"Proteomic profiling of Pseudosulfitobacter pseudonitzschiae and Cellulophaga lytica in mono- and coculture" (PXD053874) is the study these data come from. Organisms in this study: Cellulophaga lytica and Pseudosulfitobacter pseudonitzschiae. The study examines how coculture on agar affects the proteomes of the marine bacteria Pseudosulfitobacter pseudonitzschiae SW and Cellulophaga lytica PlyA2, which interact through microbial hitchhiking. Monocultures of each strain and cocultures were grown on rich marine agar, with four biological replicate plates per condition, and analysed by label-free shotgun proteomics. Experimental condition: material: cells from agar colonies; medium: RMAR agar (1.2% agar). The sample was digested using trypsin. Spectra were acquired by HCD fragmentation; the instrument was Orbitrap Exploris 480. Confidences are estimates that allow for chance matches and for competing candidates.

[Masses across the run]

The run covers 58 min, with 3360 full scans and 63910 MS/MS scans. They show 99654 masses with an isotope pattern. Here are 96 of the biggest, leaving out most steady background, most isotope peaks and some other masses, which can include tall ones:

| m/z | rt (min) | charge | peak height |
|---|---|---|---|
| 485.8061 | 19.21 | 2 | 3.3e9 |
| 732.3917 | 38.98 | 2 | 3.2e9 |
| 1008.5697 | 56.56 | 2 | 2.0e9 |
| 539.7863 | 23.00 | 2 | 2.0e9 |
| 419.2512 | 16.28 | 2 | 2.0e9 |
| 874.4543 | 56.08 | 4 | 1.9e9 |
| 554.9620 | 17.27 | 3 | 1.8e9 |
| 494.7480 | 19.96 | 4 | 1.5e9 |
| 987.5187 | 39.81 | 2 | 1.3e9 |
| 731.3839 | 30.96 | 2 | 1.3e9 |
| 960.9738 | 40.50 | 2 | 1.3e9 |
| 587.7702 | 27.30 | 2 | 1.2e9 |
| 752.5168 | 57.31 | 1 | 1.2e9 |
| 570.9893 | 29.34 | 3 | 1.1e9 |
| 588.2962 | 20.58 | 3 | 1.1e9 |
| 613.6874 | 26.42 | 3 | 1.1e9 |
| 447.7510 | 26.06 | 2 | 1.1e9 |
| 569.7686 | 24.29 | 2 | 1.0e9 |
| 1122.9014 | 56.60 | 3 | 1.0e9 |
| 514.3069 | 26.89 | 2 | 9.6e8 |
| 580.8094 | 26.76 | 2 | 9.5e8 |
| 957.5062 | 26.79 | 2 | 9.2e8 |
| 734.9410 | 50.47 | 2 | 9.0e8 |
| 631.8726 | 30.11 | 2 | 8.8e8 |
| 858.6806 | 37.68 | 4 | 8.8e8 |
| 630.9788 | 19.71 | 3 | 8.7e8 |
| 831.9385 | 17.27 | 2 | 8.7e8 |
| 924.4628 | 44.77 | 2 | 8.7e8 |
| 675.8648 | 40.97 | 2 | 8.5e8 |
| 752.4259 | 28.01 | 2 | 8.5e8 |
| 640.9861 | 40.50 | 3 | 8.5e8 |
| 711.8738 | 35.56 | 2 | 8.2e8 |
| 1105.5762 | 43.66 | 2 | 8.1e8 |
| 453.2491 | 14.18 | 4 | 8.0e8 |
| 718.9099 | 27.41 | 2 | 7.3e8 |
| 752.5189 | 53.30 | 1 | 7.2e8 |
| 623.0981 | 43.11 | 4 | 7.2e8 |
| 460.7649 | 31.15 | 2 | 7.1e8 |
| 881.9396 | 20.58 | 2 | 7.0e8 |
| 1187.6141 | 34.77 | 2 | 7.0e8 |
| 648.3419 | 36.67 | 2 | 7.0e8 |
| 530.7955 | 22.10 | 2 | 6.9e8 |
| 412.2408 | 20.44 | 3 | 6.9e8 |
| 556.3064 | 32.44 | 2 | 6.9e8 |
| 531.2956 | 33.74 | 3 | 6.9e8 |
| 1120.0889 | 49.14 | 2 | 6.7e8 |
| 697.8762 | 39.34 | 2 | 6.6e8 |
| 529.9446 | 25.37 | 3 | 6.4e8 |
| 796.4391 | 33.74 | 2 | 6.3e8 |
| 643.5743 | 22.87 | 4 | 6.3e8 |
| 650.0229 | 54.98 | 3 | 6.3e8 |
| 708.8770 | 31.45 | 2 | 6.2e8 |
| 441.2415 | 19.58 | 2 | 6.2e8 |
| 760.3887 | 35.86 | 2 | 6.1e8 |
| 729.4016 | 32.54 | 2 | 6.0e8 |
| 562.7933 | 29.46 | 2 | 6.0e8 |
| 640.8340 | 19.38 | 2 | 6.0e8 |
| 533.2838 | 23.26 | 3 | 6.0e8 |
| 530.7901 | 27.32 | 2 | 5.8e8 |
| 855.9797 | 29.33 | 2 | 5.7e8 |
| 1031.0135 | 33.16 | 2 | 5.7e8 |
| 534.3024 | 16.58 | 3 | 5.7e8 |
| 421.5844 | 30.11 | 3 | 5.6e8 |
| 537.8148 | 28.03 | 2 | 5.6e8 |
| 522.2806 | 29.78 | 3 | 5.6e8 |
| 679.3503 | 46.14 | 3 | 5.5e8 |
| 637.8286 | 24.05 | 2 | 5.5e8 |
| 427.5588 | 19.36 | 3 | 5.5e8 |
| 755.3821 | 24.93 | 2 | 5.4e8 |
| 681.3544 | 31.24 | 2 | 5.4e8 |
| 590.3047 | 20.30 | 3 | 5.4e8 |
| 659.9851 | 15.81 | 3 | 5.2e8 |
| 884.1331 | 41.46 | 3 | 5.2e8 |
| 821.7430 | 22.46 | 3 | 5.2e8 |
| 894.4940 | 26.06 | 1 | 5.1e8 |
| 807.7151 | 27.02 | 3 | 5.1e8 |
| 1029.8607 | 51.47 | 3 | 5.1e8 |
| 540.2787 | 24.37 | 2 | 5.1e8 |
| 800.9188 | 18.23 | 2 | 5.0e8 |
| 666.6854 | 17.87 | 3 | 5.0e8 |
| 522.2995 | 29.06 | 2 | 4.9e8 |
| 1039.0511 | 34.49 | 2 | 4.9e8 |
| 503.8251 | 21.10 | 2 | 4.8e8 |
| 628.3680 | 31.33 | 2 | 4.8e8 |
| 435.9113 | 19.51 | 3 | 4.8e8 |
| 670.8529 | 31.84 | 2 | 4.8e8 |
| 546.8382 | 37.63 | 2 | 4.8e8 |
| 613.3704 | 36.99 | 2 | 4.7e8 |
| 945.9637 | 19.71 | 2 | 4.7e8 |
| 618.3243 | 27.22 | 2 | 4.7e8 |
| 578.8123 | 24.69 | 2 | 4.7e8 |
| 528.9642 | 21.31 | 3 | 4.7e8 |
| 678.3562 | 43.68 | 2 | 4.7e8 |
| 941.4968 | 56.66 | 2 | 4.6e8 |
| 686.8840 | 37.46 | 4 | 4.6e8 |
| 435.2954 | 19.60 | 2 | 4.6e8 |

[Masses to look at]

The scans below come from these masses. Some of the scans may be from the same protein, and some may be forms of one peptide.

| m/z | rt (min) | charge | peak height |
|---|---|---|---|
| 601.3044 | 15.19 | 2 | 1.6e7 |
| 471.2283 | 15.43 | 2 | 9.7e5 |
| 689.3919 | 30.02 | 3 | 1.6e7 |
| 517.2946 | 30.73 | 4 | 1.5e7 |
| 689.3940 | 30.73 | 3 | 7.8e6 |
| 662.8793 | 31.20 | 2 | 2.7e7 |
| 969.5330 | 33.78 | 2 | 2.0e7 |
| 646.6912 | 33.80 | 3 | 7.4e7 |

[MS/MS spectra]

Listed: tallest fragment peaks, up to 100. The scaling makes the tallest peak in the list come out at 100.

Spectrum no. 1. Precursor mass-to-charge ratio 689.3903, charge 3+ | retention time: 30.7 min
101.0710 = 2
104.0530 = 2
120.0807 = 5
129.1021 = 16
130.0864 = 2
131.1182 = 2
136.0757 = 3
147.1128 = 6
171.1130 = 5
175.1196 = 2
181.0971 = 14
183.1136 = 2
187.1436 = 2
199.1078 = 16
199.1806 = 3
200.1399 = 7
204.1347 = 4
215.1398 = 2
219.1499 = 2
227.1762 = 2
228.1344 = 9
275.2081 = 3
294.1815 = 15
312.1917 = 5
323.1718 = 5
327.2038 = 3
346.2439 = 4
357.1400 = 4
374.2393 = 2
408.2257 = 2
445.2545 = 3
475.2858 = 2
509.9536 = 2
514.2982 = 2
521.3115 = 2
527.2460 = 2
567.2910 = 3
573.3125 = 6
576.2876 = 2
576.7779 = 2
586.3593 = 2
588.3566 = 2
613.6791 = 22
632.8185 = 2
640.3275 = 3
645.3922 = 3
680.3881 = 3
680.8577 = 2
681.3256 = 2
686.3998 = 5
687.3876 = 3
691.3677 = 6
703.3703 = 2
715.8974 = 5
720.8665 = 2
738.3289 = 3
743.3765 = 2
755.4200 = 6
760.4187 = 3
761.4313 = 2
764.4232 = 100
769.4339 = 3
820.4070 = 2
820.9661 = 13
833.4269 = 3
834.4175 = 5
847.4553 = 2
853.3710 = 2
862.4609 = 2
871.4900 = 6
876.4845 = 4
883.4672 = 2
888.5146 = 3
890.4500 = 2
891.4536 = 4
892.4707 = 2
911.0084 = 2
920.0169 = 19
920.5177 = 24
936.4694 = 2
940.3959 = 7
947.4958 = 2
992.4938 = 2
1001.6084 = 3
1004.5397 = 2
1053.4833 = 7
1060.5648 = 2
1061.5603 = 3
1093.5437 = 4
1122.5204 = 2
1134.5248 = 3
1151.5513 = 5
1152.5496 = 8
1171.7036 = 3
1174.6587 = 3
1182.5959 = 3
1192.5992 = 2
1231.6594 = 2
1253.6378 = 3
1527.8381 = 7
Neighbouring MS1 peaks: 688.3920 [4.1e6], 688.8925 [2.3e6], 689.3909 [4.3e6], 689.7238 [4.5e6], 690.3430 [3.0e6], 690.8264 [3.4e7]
Likeliest peptide: AGVPTIPGSDGLLKDVAEAKK 0.99
Peak assignments:
y1 +K: 147.1128
y2 +K: 275.2081
y3 +A: 346.2439
y4 +E: 475.2858
y6 +VA: 645.3922
y7 +D: 760.4187
y8 +K: 888.5146
y9 +L: 1001.6084
y11 +GL: 1171.7036
y11^2+: 586.3593
y13^2+ +SD: 687.3876
y14^2+ +G: 715.8974
y15 +P: 1527.8381
y15^2+: 764.4232
y16^2+ +I: 820.9661
y17^2+ +T: 871.4900
y18^2+ +P: 920.0169
y18^3+: 613.6791
b3 +AGV: 228.1344
y1-H2O: 129.1021
y1-NH3: 130.0864
y15-H2O^2+: 755.4200
y18-H2O^2+: 911.0084
b5-H2O: 408.2257
b6-H2O: 521.3115
a2: 101.0710
a3: 200.1399
int. GL: 171.1130
int. PT-H2O: 181.0971
int. TI-CO: 187.1436
int. PT: 199.1078
int. LL-CO: 199.1806
int. TI: 215.1398
int. LL: 227.1762
int. PTI-H2O: 294.1815
int. PTI: 312.1917
int. PGSD: 357.1400
int. PGSDGL: 527.2460
y18^2+ M+1: 920.5177

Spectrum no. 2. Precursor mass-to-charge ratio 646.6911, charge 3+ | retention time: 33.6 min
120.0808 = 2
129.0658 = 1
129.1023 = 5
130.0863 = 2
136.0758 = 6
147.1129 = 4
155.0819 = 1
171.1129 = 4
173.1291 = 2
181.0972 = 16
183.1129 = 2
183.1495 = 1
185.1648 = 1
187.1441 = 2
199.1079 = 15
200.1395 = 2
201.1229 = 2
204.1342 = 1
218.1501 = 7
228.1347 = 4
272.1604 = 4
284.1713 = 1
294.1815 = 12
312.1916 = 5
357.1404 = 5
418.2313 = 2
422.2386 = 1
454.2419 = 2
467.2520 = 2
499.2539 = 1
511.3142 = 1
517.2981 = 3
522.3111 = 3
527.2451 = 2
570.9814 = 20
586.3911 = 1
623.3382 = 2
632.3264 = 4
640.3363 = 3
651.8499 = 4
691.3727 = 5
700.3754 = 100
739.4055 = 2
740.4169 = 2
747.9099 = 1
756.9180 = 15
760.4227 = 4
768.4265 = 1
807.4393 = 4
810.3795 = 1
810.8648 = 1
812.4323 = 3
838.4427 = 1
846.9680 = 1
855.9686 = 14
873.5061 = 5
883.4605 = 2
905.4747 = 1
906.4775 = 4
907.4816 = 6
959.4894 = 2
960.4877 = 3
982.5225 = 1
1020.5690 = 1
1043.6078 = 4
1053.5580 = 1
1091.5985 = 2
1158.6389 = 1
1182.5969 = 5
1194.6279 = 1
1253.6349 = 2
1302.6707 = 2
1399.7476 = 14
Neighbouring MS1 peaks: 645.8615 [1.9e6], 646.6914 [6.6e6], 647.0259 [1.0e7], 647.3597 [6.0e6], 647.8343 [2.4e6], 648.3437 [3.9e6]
Compared with scan 1, this peptide measures about 128.10 Da lighter. Shared peaks include that scan's b3 and y1. Shifted by that mass: that scan's y3 to 218.1501 (y2 here), y6 to 517.2981 (y5 here), y7 to 632.3264 (y6 here), y8 to 760.4227 (y7 here), y9 to 873.5061 (y8 here).
Likeliest peptide: AGVPTIPGSDGLLKDVAEAK 0.99
Peak assignments:
y1 +K: 147.1129
y2 +A: 218.1501
y4 +AE: 418.2313
y5 +V: 517.2981
y6 +D: 632.3264
y7 +K: 760.4227
y8 +L: 873.5061
y10 +GL: 1043.6078
y10^2+: 522.3111
y11 +D: 1158.6389
y12^2+ +S: 623.3382
y13^2+ +G: 651.8499
y14 +P: 1399.7476
y14^2+: 700.3754
y15^2+ +I: 756.9180
y16^2+ +T: 807.4393
y17^2+ +P: 855.9686
y17^3+: 570.9814
b2 +AG: 129.0658
b3 +V: 228.1347
y1-H2O: 129.1023
y1-NH3: 130.0863
y2-NH3: 201.1229
y14-H2O^2+: 691.3727
y15-H2O^2+: 747.9099
y17-H2O^2+: 846.9680
a3: 200.1395
int. PG: 155.0819
int. GL: 171.1129
int. PT-H2O: 181.0972
int. PT: 199.1079
int. PTI-H2O: 294.1815
int. PTI: 312.1916
int. PGSD: 357.1404
int. PGSDGL: 527.2451

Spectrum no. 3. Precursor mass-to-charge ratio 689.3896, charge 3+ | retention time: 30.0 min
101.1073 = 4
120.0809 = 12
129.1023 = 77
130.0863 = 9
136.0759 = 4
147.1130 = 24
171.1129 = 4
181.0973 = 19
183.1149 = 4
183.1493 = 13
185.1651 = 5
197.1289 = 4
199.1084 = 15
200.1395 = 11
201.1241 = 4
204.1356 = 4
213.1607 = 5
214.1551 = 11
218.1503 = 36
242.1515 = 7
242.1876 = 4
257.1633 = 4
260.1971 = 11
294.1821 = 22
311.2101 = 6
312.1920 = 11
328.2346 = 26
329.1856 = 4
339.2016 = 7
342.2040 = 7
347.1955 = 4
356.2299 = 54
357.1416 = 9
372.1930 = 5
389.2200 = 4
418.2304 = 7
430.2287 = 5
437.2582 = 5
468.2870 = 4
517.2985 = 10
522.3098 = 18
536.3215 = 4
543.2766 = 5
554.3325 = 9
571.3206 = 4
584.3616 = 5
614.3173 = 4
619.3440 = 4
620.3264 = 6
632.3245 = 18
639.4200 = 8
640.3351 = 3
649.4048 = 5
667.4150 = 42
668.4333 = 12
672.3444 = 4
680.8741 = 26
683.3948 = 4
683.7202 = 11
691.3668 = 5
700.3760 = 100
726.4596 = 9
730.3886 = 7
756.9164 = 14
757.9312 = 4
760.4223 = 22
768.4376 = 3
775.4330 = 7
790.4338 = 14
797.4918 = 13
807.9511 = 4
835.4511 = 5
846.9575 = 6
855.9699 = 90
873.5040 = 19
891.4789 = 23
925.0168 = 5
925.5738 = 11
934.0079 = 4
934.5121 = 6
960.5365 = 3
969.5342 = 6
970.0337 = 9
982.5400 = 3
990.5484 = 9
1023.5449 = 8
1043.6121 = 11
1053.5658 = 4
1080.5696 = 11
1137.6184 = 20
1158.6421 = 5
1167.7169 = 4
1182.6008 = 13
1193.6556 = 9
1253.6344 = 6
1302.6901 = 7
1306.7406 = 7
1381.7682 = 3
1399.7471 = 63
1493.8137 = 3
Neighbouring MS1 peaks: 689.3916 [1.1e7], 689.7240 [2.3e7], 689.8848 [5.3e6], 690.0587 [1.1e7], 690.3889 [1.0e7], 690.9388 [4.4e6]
Compared with scan 2, this peptide measures about 128.10 Da heavier. The peaks in common include that scan's y8, y10, y10^2+, y11, y14, y14^2+, y15^2+ and y17^2+. Moved by the same mass: that scan's b2 to 257.1633 (b3 here), b3 to 356.2299 (b4 here).
Likeliest peptide: KAGVPTIPGSDGLLKDVAEAK 0.99
Peak assignments:
y1 +K: 147.1130
y2 +A: 218.1503
y3 +E: 347.1955
y4 +A: 418.2304
y5 +V: 517.2985
y6 +D: 632.3245
y7 +K: 760.4223
y8 +L: 873.5040
y8^2+: 437.2582
y10 +GL: 1043.6121
y10^2+: 522.3098
y11 +D: 1158.6421
y13 +GS: 1302.6901
y14 +P: 1399.7471
y14^2+: 700.3760
y15^2+ +I: 756.9164
y17^2+ +PT: 855.9699
y19^2+ +GV: 934.0079
y20^2+ +A: 969.5342
b2 +KA: 200.1395
b3 +G: 257.1633
b4 +V: 356.2299
b6 +PT: 554.3325
b7 +I: 667.4150
b11: 1023.5449
b12 +G: 1080.5696
b13 +L: 1193.6556
b14 +L: 1306.7406
b16^2+ +KD: 775.4330
b19^2+ +VAE: 925.0168
y1-H2O: 129.1023
y1-NH3: 130.0863
y2-NH3: 201.1241
y3-H2O: 329.1856
y6-H2O: 614.3173
y14-H2O^2+: 691.3668
y17-H2O^2+: 846.9575
b2-NH3: 183.1149
b3-H2O^2+: 120.0809
b4-NH3: 339.2016
b6-H2O: 536.3215
b7-H2O: 649.4048
a1: 101.1073
a4: 328.2346
a7: 639.4200
prec-NH3^3+: 683.7202
int. GL: 171.1129
int. PT-H2O: 181.0973
int. VP: 197.1289
int. PT: 199.1084
int. LK: 242.1876
int. PTI-H2O: 294.1821
int. PTI: 312.1920
int. PGSD: 357.1416
y19^2+ M+1: 934.5121
y20^2+ M+1: 970.0337

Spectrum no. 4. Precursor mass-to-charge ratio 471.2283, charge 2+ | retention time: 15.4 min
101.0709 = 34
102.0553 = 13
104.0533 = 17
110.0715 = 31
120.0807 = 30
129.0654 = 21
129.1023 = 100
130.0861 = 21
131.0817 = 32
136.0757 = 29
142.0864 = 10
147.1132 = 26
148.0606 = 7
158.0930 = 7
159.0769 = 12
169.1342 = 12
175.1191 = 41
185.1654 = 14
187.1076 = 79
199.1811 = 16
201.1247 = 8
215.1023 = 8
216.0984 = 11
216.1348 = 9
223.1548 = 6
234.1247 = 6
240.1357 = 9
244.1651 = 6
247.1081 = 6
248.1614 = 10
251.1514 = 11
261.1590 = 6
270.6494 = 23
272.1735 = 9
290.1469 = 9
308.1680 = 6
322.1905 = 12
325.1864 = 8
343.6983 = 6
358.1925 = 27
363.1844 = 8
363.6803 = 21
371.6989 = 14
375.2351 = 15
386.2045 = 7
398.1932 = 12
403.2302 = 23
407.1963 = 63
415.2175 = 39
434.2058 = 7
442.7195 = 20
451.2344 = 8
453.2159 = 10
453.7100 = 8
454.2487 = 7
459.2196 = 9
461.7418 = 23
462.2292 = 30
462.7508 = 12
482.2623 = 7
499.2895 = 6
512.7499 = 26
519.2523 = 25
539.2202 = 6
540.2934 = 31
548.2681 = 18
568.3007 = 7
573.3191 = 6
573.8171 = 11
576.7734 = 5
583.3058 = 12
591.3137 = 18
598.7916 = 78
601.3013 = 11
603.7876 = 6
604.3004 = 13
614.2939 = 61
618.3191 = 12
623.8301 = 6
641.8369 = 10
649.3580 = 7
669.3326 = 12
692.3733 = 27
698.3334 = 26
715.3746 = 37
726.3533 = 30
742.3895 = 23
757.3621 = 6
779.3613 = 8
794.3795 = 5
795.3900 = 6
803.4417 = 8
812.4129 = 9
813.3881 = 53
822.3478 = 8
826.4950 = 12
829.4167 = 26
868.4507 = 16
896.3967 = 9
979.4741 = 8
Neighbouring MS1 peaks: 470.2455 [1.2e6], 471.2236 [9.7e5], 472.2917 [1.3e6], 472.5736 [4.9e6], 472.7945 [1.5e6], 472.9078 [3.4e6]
Likeliest peptide: GASGEHIDR 0.99
Peak assignments:
y1 +R: 175.1191
y2 +D: 290.1469
y3 +I: 403.2302
y4 +H: 540.2934
y4^2+: 270.6494
y5 +E: 669.3326
y6 +G: 726.3533
y6^2+: 363.6803
y7 +S: 813.3881
y7^2+: 407.1963
y8^2+ +A: 442.7195
b2 +GA: 129.0654
b3 +S: 216.0984
b6 +GEH: 539.2202
y1-NH3: 158.0930
y3-NH3: 386.2045
y7-H2O^2+: 398.1932
y8-NH3^2+: 434.2058
a2: 101.0709
imm E: 102.0553
imm H: 110.0715

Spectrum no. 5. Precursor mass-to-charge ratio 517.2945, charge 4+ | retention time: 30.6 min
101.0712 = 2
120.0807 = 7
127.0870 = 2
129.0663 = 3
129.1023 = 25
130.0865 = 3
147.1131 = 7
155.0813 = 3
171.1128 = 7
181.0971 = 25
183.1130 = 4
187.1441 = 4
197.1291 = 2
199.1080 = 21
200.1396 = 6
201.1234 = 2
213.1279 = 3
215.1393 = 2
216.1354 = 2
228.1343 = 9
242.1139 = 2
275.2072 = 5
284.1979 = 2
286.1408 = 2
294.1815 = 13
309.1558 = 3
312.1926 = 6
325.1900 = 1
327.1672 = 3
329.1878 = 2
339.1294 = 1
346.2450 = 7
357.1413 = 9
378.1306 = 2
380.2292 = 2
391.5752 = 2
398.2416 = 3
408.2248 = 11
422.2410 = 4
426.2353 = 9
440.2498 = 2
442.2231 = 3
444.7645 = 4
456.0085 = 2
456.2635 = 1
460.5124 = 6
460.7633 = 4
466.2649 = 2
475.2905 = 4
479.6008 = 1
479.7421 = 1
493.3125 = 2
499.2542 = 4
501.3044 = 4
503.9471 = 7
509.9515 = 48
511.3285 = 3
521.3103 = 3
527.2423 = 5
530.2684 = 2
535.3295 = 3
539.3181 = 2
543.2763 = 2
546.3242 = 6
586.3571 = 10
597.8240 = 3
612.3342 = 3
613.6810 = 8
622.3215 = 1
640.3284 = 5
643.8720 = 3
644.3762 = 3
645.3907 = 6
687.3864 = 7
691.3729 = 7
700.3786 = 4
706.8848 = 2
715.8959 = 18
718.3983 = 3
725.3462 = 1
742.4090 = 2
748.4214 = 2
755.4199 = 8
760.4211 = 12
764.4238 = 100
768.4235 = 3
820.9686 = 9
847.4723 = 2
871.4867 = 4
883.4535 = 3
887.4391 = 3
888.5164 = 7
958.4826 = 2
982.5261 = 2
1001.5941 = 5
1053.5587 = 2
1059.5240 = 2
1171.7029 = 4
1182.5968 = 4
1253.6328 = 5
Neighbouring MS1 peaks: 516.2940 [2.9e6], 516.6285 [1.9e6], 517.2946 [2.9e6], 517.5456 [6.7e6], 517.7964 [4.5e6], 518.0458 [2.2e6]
The same neutral mass as scan 1, at another charge and at about the same time. Shared peaks include that scan's y11, y11^2+, y13^2+, y14^2+, y15^2+, y16^2+, y17^2+ and y18^3+.
Likeliest peptide: AGVPTIPGSDGLLKDVAEAKK 0.99
Peak assignments:
y1 +K: 147.1131
y2 +K: 275.2072
y3 +A: 346.2450
y4 +E: 475.2905
y5 +A: 546.3242
y6 +V: 645.3907
y7 +D: 760.4211
y8 +K: 888.5164
y8^2+: 444.7645
y9 +L: 1001.5941
y9^2+: 501.3044
y11 +GL: 1171.7029
y11^2+: 586.3571
y12^2+ +D: 643.8720
y13^2+ +S: 687.3864
y14^2+ +G: 715.8959
y15^2+ +P: 764.4238
y15^3+: 509.9515
y16^2+ +I: 820.9686
y17^2+ +T: 871.4867
y18^3+ +P: 613.6810
y18^4+: 460.5124
b2 +AG: 129.0663
b3 +V: 228.1343
b4 +P: 325.1900
b5 +T: 426.2353
b6 +I: 539.3181
y1-H2O: 129.1023
y1-NH3: 130.0865
y7-H2O: 742.4090
y14-H2O^2+: 706.8848
y15-H2O^2+: 755.4199
b5-H2O: 408.2248
b6-H2O: 521.3103
a2: 101.0712
a3: 200.1396
a5: 398.2416
a6: 511.3285
int. PG-CO: 127.0870
int. PG: 155.0813
int. GL: 171.1128
int. PT-H2O: 181.0971
int. TI-CO: 187.1441
int. VP: 197.1291
int. PT: 199.1080
int. TI: 215.1393
int. PGS: 242.1139
int. GLL: 284.1979
int. DGL: 286.1408
int. PTI-H2O: 294.1815
int. PTI: 312.1926
int. PGSD: 357.1413
int. PTIPG: 466.2649
y18^4+ M+1: 460.7633
y12^2+ M+1: 644.3762

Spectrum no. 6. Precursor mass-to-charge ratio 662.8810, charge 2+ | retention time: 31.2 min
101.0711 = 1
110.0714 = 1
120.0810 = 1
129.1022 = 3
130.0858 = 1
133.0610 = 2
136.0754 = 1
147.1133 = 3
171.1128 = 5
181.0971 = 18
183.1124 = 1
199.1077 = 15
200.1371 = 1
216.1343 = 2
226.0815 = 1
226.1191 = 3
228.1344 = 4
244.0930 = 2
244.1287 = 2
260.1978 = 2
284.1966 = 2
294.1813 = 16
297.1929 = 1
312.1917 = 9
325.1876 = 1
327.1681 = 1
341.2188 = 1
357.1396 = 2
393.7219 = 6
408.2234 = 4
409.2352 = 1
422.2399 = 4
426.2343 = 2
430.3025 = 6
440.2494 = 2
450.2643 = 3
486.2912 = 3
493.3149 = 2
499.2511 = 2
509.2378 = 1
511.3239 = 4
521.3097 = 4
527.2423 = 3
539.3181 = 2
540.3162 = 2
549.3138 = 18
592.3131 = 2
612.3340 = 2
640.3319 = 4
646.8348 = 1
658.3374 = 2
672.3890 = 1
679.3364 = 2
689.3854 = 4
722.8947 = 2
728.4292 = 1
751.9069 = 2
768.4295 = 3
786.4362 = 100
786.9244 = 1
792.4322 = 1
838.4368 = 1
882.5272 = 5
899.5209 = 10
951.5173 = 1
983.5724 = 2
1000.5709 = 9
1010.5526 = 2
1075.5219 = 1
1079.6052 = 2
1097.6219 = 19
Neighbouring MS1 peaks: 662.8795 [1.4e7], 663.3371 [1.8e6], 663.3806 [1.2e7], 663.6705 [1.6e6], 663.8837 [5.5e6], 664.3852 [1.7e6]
Compared with scan 2, this peptide measures about 613.30 Da lighter. Recurring here: scan 2's b3 and y1. Shifted by that mass, divided by the ion's charge: scan 2's y8 to 260.1978 (y2 here), y10 to 430.3025 (y4 here), y14 to 786.4362 (y8 here), y14^2+ to 393.7219 (y8^2+ here), y15^2+ to 450.2643 (y9^2+ here).
Likeliest peptide: AGVPTIPGSDGLLK 0.99
Peak assignments:
y1 +K: 147.1133
y2 +L: 260.1978
y4 +GL: 430.3025
y7 +GSD: 689.3854
y8 +P: 786.4362
y8^2+: 393.7219
y9 +I: 899.5209
y9^2+: 450.2643
y10 +T: 1000.5709
y11 +P: 1097.6219
y11^2+: 549.3138
b3 +AGV: 228.1344
b4 +P: 325.1876
b5 +T: 426.2343
b6 +I: 539.3181
y1-H2O: 129.1022
y1-NH3: 130.0858
y8-H2O: 768.4295
y11-H2O: 1079.6052
b5-H2O: 408.2234
b6-H2O: 521.3097
a2: 101.0711
a3: 200.1371
a4: 297.1929
a6: 511.3239
int. GL: 171.1128
int. PT-H2O: 181.0971
int. PT: 199.1077
int. GLL: 284.1966
int. PTI-H2O: 294.1813
int. PTI: 312.1917
int. PGSD: 357.1396
Looks chimeric with: GSVVTPISVPEIK/2 at m/z 663.39, with b3 244.1287, y4 486.2912, y6 672.3890, y8 882.5272, y9 983.5724

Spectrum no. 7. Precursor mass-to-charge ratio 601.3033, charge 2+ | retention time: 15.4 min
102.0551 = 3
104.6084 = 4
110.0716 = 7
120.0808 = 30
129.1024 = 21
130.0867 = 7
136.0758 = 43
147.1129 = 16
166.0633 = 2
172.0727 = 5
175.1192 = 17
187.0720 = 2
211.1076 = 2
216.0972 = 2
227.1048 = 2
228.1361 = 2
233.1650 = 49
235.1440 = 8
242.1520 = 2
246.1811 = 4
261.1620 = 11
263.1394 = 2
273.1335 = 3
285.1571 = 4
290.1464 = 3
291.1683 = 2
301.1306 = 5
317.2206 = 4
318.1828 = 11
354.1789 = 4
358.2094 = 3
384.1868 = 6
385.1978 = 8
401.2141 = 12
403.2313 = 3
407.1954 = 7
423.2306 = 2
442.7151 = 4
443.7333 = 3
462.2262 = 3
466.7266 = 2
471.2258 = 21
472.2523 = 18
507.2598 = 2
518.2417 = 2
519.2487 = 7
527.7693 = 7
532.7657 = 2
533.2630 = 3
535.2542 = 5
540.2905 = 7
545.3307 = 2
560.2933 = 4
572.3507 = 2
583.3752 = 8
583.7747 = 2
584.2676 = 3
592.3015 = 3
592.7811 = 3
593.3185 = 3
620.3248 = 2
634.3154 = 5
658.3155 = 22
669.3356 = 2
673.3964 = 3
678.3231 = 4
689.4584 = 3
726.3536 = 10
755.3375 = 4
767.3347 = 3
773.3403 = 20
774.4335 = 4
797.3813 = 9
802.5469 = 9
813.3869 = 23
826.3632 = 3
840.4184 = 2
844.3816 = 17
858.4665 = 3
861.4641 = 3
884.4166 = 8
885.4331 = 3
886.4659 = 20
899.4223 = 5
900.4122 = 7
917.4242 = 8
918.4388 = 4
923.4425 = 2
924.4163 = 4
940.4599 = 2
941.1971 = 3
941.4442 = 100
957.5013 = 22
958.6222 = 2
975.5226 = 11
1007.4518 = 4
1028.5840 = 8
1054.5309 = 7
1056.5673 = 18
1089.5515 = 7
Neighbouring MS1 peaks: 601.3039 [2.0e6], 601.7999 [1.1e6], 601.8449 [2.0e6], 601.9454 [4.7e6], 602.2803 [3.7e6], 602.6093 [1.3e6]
Relative to scan 4, this peptide measures about 260.15 Da heavier. The peaks in common include scan 4's y2, y3, y4, y5, y6, y7, y7^2+ and y8^2+.
Likeliest peptide: FIGASGEHIDR 0.99
Peak assignments:
y1 +R: 175.1192
y2 +D: 290.1464
y3 +I: 403.2313
y4 +H: 540.2905
y5 +E: 669.3356
y6 +G: 726.3536
y7 +S: 813.3869
y7^2+: 407.1954
y8 +A: 884.4166
y8^2+: 442.7151
y9 +G: 941.4442
y9^2+: 471.2258
y10 +I: 1054.5309
y10^2+: 527.7693
b2 +FI: 261.1620
b3 +G: 318.1828
y9-H2O: 923.4425
y9-NH3: 924.4163
a2: 233.1650
prec-H2O^2+: 592.3015
int. GE: 187.0720
int. GAS: 216.0972
int. IGA: 242.1520
imm E: 102.0551
imm H: 110.0716
imm F: 120.0808
Looks chimeric with: YVKNEYYADGEAPER/3 at m/z 601.95, with b2 263.1394, y3 401.2141, y4 472.2523, y6 658.3155, y7 773.3403, b6 797.3813, y8 844.3816

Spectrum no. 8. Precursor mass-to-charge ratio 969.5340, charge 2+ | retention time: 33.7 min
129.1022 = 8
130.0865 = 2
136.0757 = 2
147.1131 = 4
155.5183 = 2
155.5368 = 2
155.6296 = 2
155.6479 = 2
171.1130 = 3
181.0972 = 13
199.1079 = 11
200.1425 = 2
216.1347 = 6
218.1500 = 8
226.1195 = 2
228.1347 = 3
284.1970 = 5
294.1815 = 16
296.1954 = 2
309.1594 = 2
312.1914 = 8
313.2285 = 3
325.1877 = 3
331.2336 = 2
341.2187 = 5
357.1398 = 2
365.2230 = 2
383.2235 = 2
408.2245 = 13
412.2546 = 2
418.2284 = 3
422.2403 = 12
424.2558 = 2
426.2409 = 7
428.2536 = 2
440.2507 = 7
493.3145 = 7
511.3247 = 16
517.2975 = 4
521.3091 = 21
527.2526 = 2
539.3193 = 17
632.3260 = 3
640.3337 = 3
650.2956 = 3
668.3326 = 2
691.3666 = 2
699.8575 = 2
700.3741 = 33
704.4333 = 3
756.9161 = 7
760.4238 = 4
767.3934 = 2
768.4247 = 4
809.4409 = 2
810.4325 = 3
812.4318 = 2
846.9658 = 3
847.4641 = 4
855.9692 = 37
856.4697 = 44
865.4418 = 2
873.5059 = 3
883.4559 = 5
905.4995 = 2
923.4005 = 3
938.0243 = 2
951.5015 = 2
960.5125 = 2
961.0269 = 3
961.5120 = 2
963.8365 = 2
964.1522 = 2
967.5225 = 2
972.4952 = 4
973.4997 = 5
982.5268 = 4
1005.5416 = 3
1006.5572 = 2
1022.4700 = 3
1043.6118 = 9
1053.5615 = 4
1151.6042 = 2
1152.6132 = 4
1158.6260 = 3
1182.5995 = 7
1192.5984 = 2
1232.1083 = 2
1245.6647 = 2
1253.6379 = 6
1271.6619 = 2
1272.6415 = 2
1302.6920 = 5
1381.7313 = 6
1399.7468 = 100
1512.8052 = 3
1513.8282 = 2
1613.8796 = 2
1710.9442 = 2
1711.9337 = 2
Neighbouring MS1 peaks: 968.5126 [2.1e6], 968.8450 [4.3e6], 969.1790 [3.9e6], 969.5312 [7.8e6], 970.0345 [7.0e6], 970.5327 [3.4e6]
Same neutral mass as scan 2, at another charge and at about the same time. Shared peaks include that scan's y6, y7, y8, y10, y14, y14^2+, y15^2+ and y17^2+.
Likeliest peptide: AGVPTIPGSDGLLKDVAEAK 0.99
Peak assignments:
y1 +K: 147.1131
y2 +A: 218.1500
y4 +AE: 418.2284
y5 +V: 517.2975
y6 +D: 632.3260
y7 +K: 760.4238
y8 +L: 873.5059
y10 +GL: 1043.6118
y12 +SD: 1245.6647
y13 +G: 1302.6920
y14 +P: 1399.7468
y14^2+: 700.3741
y15^2+ +I: 756.9161
y16 +T: 1613.8796
y17 +P: 1710.9442
y17^2+: 855.9692
y18^2+ +V: 905.4995
b3 +AGV: 228.1347
b4 +P: 325.1877
b6 +TI: 539.3193
y1-H2O: 129.1022
y1-NH3: 130.0865
y8-NH3: 856.4697
y14-H2O: 1381.7313
y14-H2O^2+: 691.3666
y17-H2O^2+: 846.9658
y17-NH3^2+: 847.4641
b5-H2O: 408.2245
b6-H2O: 521.3091
a3: 200.1425
a6: 511.3247
prec-NH3^2+: 961.0269
int. GL: 171.1130
int. PT-H2O: 181.0972
int. PT: 199.1079
int. GLL: 284.1970
int. PTI-H2O: 294.1815
int. PTI: 312.1914
int. PGSD: 357.1398
y17 M+1: 1711.9337

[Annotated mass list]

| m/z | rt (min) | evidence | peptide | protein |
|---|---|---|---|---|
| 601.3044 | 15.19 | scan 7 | FIGASGEHIDR | Biotin carboxylase (F0RGR5) |
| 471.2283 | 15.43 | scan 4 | GASGEHIDR | Biotin carboxylase (F0RGR5) |
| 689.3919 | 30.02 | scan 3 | KAGVPTIPGSDGLLKDVAEAK | Biotin carboxylase (F0RGR5) |
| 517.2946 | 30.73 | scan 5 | AGVPTIPGSDGLLKDVAEAKK | Biotin carboxylase (F0RGR5) |
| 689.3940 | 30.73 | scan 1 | AGVPTIPGSDGLLKDVAEAKK | Biotin carboxylase (F0RGR5) |
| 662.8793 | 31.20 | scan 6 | AGVPTIPGSDGLLK | Biotin carboxylase (F0RGR5) |
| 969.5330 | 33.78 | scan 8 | AGVPTIPGSDGLLKDVAEAK | Biotin carboxylase (F0RGR5) |
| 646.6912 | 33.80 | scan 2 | AGVPTIPGSDGLLKDVAEAK | Biotin carboxylase (F0RGR5) |

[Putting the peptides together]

- Scans 1, 2, 3, 4, 5, 6, 7 and 8: 6 peptides of Biotin carboxylase (Celly_1266, F0RGR5). These scans cover residues 102-112 and 125-146 of its 451 residues.